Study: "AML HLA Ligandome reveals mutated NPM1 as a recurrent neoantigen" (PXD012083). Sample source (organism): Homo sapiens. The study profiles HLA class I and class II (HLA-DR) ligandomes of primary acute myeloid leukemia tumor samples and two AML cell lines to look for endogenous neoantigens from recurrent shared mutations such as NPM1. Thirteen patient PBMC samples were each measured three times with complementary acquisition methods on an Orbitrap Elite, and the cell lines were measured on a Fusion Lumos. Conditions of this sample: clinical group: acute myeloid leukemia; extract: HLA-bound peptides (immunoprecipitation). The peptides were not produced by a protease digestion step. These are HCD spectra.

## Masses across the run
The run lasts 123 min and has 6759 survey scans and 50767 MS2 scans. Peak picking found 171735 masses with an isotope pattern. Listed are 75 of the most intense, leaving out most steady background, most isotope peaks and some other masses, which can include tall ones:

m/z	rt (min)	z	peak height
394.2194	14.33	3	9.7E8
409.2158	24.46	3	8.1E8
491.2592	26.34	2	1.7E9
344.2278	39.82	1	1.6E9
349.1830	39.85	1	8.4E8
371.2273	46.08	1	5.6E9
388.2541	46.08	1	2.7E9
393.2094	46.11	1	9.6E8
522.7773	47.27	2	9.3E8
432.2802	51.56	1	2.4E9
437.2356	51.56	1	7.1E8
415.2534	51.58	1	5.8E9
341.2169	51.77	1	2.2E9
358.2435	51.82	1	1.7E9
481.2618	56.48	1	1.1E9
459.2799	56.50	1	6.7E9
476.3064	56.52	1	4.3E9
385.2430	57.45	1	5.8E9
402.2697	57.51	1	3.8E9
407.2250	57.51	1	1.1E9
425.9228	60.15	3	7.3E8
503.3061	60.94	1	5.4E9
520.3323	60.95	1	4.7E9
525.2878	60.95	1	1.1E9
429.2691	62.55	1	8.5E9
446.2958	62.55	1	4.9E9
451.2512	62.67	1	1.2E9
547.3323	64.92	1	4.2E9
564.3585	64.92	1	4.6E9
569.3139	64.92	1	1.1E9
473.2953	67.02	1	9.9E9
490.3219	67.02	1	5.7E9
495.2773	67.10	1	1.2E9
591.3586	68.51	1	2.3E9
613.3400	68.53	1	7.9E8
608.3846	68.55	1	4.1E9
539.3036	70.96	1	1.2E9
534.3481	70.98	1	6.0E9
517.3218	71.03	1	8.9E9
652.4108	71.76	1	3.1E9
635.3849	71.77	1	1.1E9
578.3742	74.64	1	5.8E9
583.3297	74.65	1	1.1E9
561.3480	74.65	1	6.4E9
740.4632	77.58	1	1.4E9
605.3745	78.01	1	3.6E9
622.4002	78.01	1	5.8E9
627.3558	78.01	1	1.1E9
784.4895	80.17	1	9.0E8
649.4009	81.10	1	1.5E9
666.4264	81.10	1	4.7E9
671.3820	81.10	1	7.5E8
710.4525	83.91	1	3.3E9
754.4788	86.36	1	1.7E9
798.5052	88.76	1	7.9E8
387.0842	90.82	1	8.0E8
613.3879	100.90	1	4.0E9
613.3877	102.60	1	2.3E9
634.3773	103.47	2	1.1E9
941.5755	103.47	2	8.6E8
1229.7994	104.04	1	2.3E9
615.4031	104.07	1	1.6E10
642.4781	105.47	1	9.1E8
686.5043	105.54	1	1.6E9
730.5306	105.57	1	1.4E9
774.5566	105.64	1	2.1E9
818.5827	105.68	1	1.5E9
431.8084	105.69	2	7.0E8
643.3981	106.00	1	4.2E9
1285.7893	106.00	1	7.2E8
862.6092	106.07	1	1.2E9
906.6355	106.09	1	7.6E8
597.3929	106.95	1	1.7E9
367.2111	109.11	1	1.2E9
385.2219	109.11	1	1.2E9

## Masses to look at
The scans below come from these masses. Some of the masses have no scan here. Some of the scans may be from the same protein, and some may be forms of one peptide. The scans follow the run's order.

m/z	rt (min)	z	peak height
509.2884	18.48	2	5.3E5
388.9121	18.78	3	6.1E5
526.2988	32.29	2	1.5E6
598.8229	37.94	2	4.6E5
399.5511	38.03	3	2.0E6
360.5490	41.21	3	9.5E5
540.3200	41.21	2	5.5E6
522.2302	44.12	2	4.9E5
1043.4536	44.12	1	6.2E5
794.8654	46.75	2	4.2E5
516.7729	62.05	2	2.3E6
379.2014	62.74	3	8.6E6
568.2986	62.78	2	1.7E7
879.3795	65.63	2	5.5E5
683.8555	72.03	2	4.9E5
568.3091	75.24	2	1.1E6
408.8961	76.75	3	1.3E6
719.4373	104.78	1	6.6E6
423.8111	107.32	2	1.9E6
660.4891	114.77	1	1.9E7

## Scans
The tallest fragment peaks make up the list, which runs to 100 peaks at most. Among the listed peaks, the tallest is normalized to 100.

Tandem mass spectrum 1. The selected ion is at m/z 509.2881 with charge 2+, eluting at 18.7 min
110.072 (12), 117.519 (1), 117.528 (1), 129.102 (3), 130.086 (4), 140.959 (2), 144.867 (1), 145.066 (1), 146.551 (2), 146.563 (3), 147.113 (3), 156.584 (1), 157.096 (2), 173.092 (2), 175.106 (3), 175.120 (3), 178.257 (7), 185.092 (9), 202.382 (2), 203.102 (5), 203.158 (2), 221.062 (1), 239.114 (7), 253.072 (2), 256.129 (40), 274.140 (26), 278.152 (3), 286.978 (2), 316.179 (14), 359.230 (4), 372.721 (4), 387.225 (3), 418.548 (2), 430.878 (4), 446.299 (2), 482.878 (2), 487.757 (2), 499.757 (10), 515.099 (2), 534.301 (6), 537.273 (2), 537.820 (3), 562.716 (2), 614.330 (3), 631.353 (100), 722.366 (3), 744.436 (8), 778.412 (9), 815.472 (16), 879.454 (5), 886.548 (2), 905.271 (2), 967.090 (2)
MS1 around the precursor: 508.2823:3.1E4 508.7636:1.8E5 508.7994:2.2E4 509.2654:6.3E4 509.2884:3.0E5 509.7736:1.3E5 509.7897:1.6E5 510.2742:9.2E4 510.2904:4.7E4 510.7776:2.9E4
First choice: TTALPGSSKR
P(correct): 0.99
Annotation:
- 631.353: y6
- 256.129: b3-H2O
- 274.140: b3
- 815.472: y8
- 316.179: y6²⁺
- 185.092: b2-H2O
- 744.436: y7
- 534.301: y5
- 203.102: b2
- 359.230: a4
- 372.721: y7²⁺
- 614.330: y6-NH3
- 175.120: y1
- 175.106: a2
- 387.225: b4
- 173.092: TA internal

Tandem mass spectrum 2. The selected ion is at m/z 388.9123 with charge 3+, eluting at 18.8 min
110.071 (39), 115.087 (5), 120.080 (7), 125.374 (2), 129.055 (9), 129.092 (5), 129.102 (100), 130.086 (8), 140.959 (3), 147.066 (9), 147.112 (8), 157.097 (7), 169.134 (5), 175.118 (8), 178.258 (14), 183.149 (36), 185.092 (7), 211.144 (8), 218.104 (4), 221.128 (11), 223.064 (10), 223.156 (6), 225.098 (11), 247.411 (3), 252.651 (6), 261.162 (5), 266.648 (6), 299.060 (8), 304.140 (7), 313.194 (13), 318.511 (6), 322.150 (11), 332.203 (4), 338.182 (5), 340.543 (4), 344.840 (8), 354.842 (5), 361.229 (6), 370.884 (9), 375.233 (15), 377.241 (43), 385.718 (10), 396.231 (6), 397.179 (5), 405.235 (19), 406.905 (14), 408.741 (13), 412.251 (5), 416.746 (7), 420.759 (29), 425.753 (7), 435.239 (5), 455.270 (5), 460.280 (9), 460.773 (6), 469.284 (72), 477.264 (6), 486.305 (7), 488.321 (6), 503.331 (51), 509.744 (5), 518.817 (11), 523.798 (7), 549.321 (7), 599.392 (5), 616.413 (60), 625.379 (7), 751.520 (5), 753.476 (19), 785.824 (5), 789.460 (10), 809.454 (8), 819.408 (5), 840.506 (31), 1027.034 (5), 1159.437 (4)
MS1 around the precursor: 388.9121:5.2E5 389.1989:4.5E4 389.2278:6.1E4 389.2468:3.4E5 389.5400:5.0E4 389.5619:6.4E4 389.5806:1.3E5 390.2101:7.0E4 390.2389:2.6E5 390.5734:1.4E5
First choice: KVPSHLLRSK
P(correct): 0.99
Annotation:
- 129.102: y1-H2O
- 469.284: y8²⁺
- 616.413: y5
- 503.331: y4
- 377.241: y6²⁺
- 110.071: H immonium
- 840.506: y7
- 420.759: y7²⁺
- 753.476: y6
- 313.194: y8³⁺
- 518.817: y9²⁺
- 322.150: PSH internal
- 225.098: SH internal
- 460.280: y8-H2O²⁺
- 147.112: y1
- 130.086: y1-NH3
- 211.144: b2-NH3
- 304.140: PSH-H2O internal
- 185.092: PS internal
- 157.097: PS-CO internal
- 486.305: y4-NH3
- 549.321: b5
- 460.773: y8-NH3²⁺
- 266.648: b5-NH3²⁺
- 338.182: SHL internal
- 599.392: y5-NH3
- 435.239: PSHL internal
- 412.251: b4

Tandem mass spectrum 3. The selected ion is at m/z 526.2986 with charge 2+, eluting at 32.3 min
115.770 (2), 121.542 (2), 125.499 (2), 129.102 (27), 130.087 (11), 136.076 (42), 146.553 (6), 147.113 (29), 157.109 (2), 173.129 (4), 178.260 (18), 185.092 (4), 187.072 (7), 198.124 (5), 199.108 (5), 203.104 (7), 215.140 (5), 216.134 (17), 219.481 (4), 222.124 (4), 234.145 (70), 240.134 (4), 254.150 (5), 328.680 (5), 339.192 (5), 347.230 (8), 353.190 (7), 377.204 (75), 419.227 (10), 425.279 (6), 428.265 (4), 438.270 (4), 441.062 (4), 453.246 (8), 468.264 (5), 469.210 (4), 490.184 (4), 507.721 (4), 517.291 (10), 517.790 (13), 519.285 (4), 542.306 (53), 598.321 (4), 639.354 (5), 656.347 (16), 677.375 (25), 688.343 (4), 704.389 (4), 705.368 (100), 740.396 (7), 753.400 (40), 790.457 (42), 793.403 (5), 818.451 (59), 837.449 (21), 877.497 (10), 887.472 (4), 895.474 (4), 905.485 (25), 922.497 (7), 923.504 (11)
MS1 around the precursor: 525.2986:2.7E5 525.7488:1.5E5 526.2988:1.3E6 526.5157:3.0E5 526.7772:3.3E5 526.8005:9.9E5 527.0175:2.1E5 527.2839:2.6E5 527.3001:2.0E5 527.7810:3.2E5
First choice: RLASNYISK
P(correct): 0.99
Annotation:
- 705.368: b6
- 234.145: y2
- 818.451: b7
- 542.306: b5
- 136.076: Y immonium
- 790.457: a7
- 147.113: y1
- 129.102: y1-H2O
- 677.375: a6
- 905.485: b8
- 216.134: y2-H2O
- 517.790: precursor-NH3²⁺
- 130.087: y1-NH3
- 517.291: precursor-H2O²⁺
- 453.246: b8²⁺
- 347.230: y3
- 353.190: b6²⁺
- 887.472: b8-H2O
- 688.343: b6-NH3
- 428.265: b4

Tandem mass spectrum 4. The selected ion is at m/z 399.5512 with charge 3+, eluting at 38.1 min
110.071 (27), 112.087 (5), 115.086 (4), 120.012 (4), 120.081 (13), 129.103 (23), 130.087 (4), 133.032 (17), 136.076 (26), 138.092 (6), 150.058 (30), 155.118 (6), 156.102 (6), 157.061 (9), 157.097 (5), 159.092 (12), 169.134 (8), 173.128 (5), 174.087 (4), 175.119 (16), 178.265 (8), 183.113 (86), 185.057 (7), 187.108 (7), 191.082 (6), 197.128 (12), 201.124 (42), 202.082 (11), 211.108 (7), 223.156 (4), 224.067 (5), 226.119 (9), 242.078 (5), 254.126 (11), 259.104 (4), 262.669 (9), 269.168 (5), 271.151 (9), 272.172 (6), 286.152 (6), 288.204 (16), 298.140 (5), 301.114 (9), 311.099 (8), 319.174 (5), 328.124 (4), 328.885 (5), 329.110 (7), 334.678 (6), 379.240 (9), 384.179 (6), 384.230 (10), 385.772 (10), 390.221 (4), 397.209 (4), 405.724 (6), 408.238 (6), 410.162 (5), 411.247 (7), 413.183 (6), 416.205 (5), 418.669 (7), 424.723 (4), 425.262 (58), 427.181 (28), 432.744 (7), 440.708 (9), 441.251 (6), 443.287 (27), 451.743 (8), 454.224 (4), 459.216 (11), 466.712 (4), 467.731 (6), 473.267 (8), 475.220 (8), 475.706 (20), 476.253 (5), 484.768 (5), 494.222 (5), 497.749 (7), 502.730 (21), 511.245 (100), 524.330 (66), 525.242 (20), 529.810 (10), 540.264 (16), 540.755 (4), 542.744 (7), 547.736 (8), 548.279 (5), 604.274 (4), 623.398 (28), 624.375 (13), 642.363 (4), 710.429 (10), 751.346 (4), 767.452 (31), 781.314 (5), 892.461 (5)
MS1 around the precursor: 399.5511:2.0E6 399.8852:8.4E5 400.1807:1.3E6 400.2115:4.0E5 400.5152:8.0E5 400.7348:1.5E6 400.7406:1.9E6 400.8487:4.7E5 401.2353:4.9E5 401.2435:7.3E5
First choice: EVSNGSVVHRL
P(correct): 0.99
Annotation:
- 524.330: y4
- 425.262: y3
- 201.124: a2
- 767.452: y7
- 623.398: y5
- 110.071: H immonium
- 288.204: y2
- 710.429: y6
- 384.230: y7²⁺
- 262.669: y4²⁺
- 211.108: b2-H2O
- 441.251: y8²⁺
- 408.238: y3-NH3
- 484.768: y9²⁺
- 112.087: R-NH3 immonium
- 298.140: b3-H2O
- 476.253: y9-NH3²⁺
- 259.104: SNG internal

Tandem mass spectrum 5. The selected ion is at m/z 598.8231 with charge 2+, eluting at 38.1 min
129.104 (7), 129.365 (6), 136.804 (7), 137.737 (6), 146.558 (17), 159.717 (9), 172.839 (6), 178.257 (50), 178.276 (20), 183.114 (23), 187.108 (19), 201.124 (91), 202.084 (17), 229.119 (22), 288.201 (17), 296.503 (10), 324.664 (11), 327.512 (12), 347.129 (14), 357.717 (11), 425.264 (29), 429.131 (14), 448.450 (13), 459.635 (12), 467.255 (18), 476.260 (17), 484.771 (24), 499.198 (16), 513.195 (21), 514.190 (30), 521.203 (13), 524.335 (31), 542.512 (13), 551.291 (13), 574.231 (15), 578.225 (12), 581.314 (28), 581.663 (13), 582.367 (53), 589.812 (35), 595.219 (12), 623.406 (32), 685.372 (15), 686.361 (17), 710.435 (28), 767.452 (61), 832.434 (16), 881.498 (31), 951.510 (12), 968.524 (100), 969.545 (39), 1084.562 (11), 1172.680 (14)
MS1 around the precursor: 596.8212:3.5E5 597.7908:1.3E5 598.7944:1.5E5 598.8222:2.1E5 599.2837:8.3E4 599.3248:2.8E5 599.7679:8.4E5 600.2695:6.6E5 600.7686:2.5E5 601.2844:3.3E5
The same neutral mass as scan 4, in a different charge state and at about the same time. Shared peaks include that scan's y2, y3, y4, y5, y6, y7 and y9²⁺.
First choice: EVSNGSVVHRL
P(correct): 0.99
Annotation:
- 968.524: y9
- 201.124: a2
- 767.452: y7
- 589.812: precursor-H2O²⁺
- 623.406: y5
- 881.498: y8
- 524.335: y4
- 425.264: y3
- 710.435: y6
- 484.771: y9²⁺
- 229.119: b2
- 187.108: VS internal
- 288.201: y2
- 202.084: SN internal
- 476.260: y9-NH3²⁺
- 951.510: y9-NH3

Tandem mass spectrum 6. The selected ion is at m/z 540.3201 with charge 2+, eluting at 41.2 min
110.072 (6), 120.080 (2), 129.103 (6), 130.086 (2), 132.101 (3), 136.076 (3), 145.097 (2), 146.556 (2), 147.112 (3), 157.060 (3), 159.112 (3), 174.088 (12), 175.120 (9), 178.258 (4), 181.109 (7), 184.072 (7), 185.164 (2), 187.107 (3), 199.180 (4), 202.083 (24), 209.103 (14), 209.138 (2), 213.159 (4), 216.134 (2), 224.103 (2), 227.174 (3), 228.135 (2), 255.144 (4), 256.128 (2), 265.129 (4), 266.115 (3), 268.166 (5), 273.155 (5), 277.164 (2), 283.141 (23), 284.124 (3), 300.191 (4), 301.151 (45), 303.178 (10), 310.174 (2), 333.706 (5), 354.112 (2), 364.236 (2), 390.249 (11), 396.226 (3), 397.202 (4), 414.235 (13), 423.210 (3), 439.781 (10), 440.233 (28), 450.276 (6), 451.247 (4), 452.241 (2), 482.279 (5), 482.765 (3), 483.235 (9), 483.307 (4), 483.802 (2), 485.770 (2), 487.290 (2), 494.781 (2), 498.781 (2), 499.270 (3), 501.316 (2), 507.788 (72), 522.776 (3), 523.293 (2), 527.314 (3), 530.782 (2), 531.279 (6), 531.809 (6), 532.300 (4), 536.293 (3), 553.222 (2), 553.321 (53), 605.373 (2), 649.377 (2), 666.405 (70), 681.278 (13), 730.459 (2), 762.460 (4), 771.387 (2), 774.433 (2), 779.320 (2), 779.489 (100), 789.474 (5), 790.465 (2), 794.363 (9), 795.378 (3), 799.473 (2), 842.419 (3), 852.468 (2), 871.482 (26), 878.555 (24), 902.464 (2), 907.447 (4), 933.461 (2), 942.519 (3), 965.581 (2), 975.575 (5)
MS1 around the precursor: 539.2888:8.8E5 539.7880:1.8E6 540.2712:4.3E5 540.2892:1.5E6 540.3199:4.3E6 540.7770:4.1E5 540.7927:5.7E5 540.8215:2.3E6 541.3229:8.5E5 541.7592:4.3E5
First choice: NSVLIIHQR
P(correct): 0.99
Annotation:
- 779.489: y6
- 666.405: y5
- 553.321: y4
- 301.151: b3
- 440.233: y3
- 878.555: y7
- 202.083: b2
- 283.141: b3-H2O
- 414.235: b4
- 174.088: a2
- 390.249: y6²⁺
- 303.178: y2
- 439.781: y7²⁺
- 175.120: y1
- 184.072: b2-H2O
- 531.809: precursor-NH3²⁺
- 110.072: H immonium
- 273.155: a3
- 333.706: y5²⁺
- 199.180: LI-CO internal
- 762.460: y6-NH3
- 213.159: VL internal
- 300.191: SVL internal
- 527.314: b5
- 284.124: b3-NH3
- 396.226: b4-H2O
- 227.174: LI internal
- 536.293: y4-NH3
- 159.112: SV-CO internal
- 423.210: y3-NH3
- 187.107: SV internal
- 965.581: y8
- 185.164: VL-CO internal
- 649.377: y5-NH3
- 277.164: y4²⁺
- 364.236: IIH internal

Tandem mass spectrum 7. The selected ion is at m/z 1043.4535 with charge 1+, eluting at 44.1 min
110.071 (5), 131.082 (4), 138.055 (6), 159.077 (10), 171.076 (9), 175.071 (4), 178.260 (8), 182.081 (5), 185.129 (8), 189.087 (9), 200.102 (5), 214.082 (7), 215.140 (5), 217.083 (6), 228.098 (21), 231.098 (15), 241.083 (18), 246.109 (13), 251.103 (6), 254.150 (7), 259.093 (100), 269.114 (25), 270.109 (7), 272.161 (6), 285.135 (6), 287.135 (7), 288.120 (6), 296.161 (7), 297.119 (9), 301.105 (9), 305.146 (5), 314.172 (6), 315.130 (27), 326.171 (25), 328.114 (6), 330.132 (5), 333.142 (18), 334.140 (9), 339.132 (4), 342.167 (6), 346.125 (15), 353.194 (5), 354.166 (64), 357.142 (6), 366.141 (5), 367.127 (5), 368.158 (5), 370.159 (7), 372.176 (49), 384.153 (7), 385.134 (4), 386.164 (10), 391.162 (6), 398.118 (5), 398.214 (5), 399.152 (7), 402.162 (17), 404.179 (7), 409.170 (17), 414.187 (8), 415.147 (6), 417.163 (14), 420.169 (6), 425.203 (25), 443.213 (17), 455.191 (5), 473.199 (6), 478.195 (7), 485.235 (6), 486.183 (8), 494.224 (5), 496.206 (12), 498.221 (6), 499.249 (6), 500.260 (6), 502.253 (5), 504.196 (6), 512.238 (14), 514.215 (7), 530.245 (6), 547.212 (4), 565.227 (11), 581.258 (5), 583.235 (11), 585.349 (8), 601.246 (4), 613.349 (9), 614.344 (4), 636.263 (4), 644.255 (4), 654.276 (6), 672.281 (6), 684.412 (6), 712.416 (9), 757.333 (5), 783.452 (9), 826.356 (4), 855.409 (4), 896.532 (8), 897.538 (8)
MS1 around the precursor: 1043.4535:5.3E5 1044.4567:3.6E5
First choice: EEIASSGTSY
P(correct): 0.99
Annotation:
- 259.093: b2
- 372.176: b3
- 269.114: y2
- 228.098: ASS-H2O internal
- 333.142: SSGT internal
- 443.213: b4
- 409.170: y4-H2O
- 231.098: a2
- 512.238: b5-H2O
- 246.109: ASS internal
- 496.206: y5-H2O
- 583.235: y6-H2O
- 370.159: y3
- 254.150: IAS-H2O internal
- 514.215: y5
- 296.161: EIA-H2O internal
- 251.103: y2-H2O
- 654.276: y7-H2O
- 530.245: b5
- 272.161: IAS internal
- 314.172: EIA internal
- 672.281: y7
- 757.333: b8-H2O
- 182.081: y1
- 502.253: a5
- 601.246: y6

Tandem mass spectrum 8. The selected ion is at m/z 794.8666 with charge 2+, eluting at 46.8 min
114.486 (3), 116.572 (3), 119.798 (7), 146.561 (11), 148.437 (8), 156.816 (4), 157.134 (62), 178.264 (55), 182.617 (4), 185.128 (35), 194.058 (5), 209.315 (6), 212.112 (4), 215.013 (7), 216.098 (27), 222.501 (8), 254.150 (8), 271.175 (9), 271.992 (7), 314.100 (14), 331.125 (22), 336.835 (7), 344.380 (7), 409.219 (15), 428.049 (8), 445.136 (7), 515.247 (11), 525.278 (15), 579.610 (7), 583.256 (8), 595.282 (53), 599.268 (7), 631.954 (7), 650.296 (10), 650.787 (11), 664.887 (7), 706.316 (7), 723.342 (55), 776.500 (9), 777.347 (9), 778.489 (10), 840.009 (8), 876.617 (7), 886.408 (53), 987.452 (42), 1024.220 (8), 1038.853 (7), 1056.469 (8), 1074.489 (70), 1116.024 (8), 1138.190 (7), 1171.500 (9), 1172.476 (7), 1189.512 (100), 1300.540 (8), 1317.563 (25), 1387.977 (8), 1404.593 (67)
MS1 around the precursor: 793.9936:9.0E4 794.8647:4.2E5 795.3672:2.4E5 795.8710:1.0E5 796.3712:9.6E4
First choice: ALSQDSTYQGERAY
P(correct): 0.99
Annotation:
- 1189.512: y10
- 1074.489: y9
- 1404.593: y12
- 157.134: a2
- 723.342: y6
- 595.282: y5
- 886.408: y7
- 987.452: y8
- 185.128: b2
- 216.098: SQ internal
- 1317.563: y11
- 331.125: SQD internal
- 409.219: y3
- 515.247: b5
- 1171.500: y10-H2O
- 1056.469: y9-H2O
- 254.150: b3-H2O
- 1300.540: y11-NH3
- 706.316: y6-NH3
- 1172.476: y10-NH3

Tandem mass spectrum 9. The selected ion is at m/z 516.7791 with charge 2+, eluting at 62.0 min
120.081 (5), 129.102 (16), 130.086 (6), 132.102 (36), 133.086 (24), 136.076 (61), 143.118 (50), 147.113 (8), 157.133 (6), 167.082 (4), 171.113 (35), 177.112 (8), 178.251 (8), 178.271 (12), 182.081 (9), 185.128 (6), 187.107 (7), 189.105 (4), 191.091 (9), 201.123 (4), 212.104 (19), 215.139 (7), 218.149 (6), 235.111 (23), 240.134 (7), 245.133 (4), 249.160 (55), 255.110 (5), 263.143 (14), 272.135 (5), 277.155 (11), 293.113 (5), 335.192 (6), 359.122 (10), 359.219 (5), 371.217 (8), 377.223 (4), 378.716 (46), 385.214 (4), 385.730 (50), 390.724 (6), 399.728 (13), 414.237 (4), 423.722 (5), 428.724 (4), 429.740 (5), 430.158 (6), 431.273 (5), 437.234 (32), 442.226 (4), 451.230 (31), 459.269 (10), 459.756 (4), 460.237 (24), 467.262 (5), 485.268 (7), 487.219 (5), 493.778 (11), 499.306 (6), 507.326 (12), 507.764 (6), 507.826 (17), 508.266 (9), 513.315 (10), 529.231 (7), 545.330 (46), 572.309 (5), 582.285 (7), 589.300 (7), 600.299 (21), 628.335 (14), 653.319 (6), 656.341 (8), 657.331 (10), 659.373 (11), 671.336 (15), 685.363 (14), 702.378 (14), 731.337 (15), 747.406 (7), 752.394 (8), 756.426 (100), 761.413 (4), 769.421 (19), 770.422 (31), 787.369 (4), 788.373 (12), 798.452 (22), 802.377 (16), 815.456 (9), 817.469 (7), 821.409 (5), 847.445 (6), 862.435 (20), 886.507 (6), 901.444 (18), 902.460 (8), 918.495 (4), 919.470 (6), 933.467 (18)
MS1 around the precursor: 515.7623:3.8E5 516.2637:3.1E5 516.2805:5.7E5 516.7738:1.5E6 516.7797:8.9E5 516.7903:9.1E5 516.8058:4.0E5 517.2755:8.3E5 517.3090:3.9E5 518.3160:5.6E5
First choice: DRLKDGLCL
P(correct): 0.99
Annotation:
- 132.102: y1
- 451.230: b8²⁺
- 235.111: y2
- 798.452: b7
- 901.444: b8
- 685.363: b6
- 628.335: b5
- 399.728: b7²⁺
- 459.269: y8²⁺
- 513.315: b4
- 508.266: precursor-NH3²⁺
- 507.764: precursor-H2O²⁺
- 390.724: b7-H2O²⁺
- 272.135: b2
- 255.110: b2-NH3
- 385.214: b3
- 442.226: b8-H2O²⁺
- 761.413: y7

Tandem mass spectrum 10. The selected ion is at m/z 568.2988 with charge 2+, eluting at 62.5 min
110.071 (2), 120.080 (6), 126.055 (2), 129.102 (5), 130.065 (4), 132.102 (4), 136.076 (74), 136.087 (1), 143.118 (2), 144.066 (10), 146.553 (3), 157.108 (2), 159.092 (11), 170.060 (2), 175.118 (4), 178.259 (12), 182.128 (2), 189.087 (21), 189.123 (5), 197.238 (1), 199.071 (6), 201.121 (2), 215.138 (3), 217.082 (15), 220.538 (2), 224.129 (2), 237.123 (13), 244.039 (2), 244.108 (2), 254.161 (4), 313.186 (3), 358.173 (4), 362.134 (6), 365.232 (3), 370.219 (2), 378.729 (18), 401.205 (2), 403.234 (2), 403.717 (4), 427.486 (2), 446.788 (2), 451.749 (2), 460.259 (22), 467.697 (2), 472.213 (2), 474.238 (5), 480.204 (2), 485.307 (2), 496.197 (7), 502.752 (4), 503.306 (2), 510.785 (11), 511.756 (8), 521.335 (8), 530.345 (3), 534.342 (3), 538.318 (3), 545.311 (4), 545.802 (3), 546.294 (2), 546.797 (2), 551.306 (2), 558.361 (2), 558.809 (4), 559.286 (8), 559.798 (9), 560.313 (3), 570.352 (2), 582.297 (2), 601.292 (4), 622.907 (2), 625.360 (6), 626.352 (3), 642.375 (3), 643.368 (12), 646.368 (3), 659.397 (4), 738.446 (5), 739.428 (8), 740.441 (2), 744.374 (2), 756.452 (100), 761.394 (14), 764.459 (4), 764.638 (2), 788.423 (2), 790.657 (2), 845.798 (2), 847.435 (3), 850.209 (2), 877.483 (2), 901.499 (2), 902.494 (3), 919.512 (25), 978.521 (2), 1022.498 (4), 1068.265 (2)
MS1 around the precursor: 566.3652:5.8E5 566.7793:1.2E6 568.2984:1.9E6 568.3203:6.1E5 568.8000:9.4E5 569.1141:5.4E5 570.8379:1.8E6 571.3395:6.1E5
First choice: DTYPRKWGL
P(correct): 0.99
Annotation:
- 756.452: y6
- 136.076: Y immonium
- 919.512: y7
- 460.259: y7²⁺
- 189.087: a2
- 378.729: y6²⁺
- 217.082: b2
- 761.394: b6
- 510.785: y8²⁺
- 159.092: W immonium
- 739.428: y6-NH3
- 559.286: precursor-H2O²⁺
- 625.360: PRKWG internal
- 199.071: b2-H2O
- 362.134: b3-H2O
- 474.238: b7²⁺
- 189.123: y2
- 502.752: b8²⁺
- 659.397: y5
- 132.102: y1
- 254.161: PR internal
- 902.494: y7-NH3
- 642.375: y5-NH3
- 744.374: b6-NH3
- 451.749: y7-NH3²⁺
- 370.219: y6-NH3²⁺
- 244.108: WG internal

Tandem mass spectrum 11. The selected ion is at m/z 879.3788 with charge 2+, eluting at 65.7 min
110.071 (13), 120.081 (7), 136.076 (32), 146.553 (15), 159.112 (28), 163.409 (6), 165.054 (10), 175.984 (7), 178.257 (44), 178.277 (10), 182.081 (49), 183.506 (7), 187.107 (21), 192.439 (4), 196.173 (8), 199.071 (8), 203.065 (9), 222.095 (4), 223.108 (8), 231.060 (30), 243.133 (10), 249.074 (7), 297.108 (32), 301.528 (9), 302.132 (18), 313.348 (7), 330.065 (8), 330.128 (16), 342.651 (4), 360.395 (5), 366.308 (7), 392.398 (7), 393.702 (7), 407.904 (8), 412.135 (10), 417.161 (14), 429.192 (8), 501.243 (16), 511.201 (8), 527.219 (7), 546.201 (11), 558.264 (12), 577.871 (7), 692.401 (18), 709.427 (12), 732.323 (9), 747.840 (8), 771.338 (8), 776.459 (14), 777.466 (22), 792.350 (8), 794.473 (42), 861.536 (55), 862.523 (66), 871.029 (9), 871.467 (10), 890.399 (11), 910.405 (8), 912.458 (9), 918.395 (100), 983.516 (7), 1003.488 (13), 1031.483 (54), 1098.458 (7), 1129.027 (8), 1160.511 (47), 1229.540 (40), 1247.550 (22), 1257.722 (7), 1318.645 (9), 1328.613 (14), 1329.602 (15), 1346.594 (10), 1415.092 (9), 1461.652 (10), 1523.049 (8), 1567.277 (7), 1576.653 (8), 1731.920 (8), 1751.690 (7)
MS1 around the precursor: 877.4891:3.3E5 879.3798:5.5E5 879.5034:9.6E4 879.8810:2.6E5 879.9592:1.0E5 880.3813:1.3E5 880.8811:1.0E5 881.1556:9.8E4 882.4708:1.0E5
First choice: YSLHGSSGEIESVDDY
P(correct): 0.99
Annotation:
- 918.395: b9
- 1031.483: b10
- 182.081: y1
- 1160.511: b11
- 1229.540: b12-H2O
- 297.108: y2
- 136.076: Y immonium
- 1247.550: b12
- 302.132: SVD internal
- 501.243: b4
- 330.128: VDD internal
- 417.161: SVDD internal
- 1328.613: b13-H2O
- 1003.488: a10
- 110.071: H immonium
- 558.264: b5
- 890.399: a9
- 1461.652: b14
- 412.135: y3
- 732.323: b7
- 771.338: b8-H2O
- 1576.653: b15
- 223.108: a2
- 511.201: y4

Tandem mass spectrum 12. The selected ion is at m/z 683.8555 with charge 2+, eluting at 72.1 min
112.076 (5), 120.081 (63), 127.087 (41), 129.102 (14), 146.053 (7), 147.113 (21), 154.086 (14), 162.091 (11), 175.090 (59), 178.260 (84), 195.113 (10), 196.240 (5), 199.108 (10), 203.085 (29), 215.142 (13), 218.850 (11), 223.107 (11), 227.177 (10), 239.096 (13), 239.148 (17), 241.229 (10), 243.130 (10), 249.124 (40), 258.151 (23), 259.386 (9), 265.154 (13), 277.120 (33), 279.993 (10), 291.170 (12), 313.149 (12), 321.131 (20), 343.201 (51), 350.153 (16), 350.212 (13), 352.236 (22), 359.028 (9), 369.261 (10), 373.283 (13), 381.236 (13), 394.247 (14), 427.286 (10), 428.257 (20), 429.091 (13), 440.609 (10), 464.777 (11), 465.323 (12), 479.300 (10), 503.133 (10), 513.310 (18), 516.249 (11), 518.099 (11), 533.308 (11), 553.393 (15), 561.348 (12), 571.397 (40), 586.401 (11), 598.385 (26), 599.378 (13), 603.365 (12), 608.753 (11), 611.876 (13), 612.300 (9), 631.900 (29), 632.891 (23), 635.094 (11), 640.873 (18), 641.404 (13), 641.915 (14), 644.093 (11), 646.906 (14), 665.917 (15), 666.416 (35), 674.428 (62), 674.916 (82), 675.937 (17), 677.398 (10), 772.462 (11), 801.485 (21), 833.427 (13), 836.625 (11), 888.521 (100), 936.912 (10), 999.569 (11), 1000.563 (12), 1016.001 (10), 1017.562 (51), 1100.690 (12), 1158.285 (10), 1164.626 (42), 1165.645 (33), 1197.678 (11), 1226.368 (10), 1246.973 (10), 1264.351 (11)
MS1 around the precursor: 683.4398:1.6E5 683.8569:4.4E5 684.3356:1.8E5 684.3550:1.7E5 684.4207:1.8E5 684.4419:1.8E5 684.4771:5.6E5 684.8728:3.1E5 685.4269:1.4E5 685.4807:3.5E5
First choice: AMFESSQNVLLK
P(correct): 0.99
Annotation:
- 888.521: y8
- 120.081: F immonium
- 175.090: a2
- 1017.562: y9
- 1164.626: y10
- 203.085: b2
- 147.113: y1
- 801.485: y7
- 350.153: b3
- 129.102: y1-H2O
- 373.283: y3
- 586.401: y5

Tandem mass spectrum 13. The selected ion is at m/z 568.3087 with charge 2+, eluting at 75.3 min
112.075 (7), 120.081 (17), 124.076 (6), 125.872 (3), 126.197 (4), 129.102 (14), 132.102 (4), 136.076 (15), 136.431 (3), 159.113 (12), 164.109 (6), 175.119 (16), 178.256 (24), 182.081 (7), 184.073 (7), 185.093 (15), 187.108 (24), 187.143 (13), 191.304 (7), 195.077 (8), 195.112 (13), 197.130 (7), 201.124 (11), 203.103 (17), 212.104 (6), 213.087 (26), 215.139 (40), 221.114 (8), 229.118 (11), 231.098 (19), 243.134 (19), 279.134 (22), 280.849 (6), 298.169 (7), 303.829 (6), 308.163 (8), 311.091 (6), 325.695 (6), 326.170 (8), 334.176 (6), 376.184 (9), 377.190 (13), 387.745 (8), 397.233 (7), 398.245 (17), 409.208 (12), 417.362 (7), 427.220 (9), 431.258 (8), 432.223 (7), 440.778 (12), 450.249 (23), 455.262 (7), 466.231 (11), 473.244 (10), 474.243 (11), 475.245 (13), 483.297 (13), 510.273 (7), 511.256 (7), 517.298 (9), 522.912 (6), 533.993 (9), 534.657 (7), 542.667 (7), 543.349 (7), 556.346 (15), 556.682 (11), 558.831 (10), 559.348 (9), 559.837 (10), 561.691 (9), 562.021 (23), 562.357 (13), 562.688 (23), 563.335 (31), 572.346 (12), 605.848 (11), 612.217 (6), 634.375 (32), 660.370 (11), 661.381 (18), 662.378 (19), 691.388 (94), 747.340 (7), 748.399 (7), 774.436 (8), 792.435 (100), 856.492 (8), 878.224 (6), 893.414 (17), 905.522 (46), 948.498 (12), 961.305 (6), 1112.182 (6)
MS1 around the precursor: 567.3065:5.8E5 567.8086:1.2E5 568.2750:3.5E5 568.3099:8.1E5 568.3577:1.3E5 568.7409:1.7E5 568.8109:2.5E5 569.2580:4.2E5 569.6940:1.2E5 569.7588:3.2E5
First choice: ETLTGALFQR
P(correct): 0.99
Annotation:
- 792.435: y7
- 691.388: y6
- 905.522: y8
- 634.375: y5
- 563.335: y4
- 213.087: b2-H2O
- 450.249: y3
- 231.098: b2
- 203.103: a2
- 120.081: F immonium
- 175.119: y1
- 427.220: b4-H2O
- 326.170: b3-H2O
- 774.436: y7-H2O

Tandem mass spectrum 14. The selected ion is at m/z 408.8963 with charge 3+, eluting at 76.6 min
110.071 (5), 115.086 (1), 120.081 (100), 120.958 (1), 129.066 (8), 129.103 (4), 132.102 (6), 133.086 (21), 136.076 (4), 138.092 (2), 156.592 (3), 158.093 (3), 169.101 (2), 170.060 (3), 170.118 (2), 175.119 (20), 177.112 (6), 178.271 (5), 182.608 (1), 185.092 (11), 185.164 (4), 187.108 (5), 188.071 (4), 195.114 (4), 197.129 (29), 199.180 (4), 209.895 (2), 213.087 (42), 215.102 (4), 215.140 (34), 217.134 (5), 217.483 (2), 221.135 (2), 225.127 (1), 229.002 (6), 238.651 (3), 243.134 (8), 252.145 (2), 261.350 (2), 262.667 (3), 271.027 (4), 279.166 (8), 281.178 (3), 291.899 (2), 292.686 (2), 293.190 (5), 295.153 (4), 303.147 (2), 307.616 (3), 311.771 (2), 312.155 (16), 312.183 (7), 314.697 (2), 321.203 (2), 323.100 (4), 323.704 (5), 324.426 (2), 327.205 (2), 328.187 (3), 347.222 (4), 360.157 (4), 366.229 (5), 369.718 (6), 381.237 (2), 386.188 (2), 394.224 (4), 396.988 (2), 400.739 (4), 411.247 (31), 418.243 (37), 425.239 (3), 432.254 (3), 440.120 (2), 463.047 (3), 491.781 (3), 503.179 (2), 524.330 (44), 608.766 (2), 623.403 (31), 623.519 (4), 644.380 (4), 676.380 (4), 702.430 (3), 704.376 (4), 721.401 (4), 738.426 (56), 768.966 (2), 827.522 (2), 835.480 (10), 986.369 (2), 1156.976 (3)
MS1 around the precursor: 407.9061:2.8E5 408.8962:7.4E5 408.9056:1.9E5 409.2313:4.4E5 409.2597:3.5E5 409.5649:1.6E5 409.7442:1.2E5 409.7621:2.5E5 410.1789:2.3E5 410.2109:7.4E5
First choice: EIFPDVLVHR
P(correct): 0.99
Annotation:
- 120.081: F immonium
- 738.426: y6
- 524.330: y4
- 213.087: PD internal
- 418.243: y7²⁺
- 215.140: a2
- 623.403: y5
- 411.247: y3
- 175.119: y1
- 312.155: PDV internal
- 185.092: PD-CO internal
- 835.480: y7
- 279.166: y7³⁺
- 243.134: b2
- 369.718: y6²⁺
- 110.071: H immonium
- 187.108: DV-CO internal
- 394.224: y3-NH3
- 721.401: y6-NH3
- 360.157: FPD internal
- 295.153: y2-NH3
- 215.102: DV internal
- 262.667: y4²⁺
- 425.239: PDVL internal
- 491.781: y8²⁺
- 156.592: y2²⁺
- 328.187: y8³⁺
- 158.093: y1-NH3

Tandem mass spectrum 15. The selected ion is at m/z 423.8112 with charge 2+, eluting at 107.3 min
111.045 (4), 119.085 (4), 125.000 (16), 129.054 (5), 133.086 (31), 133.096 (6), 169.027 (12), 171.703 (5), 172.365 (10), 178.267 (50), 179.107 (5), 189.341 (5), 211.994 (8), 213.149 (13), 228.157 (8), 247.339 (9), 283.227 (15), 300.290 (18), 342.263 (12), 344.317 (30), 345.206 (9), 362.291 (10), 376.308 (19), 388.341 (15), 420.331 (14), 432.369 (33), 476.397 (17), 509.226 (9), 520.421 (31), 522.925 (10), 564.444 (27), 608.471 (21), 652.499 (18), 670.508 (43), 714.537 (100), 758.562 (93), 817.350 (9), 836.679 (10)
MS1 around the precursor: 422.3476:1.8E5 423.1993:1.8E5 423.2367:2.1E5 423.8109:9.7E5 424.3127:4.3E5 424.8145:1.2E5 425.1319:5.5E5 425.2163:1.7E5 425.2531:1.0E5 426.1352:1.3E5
First choice: unknown

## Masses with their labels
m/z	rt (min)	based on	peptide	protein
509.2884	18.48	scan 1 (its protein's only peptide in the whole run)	TTALPGSSKR	PHF12 (rests on one peptide)
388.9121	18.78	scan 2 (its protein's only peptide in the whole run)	KVPSHLLRSK	ADARB1 (rests on one peptide)
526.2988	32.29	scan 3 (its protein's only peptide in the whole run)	RLASNYISK	MBLAC2 (rests on one peptide)
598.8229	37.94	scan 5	EVSNGSVVHRL	ZMYM3
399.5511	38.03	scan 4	EVSNGSVVHRL	ZMYM3
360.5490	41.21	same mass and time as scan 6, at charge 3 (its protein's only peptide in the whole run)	NSVLIIHQR	ZSCAN2 (rests on one peptide)
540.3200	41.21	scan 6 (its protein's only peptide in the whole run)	NSVLIIHQR	ZSCAN2 (rests on one peptide)
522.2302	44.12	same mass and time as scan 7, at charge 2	EEIASSGTSY	UPF1
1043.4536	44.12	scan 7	EEIASSGTSY	UPF1
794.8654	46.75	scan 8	ALSQDSTYQGERAY	UPF1
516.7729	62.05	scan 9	DRLKDGLCL	ANKLE2
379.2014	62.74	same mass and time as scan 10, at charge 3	DTYPRKWGL	DKC1
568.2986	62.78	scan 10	DTYPRKWGL	DKC1
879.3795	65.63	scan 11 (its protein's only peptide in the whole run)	YSLHGSSGEIESVDDY	GIGYF1 (rests on one peptide)
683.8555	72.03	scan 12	AMFESSQNVLLK	XPO4
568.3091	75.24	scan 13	ETLTGALFQR	DKC1
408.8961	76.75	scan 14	EIFPDVLVHR	HERC2
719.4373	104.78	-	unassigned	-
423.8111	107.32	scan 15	unassigned	-
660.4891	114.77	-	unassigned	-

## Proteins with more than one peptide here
- Scans 7 and 8: 2 peptides of Regulator of nonsense transcripts 1 (UPF1, Q92900). These scans cover residues 766-775 and 1105-1118 of its 1129 residues.
- Scans 10 and 13: 2 peptides of H/ACA ribonucleoprotein complex subunit DKC1 (DKC1, O60832). These scans cover residues 174-183 and 374-382 of its 514 residues.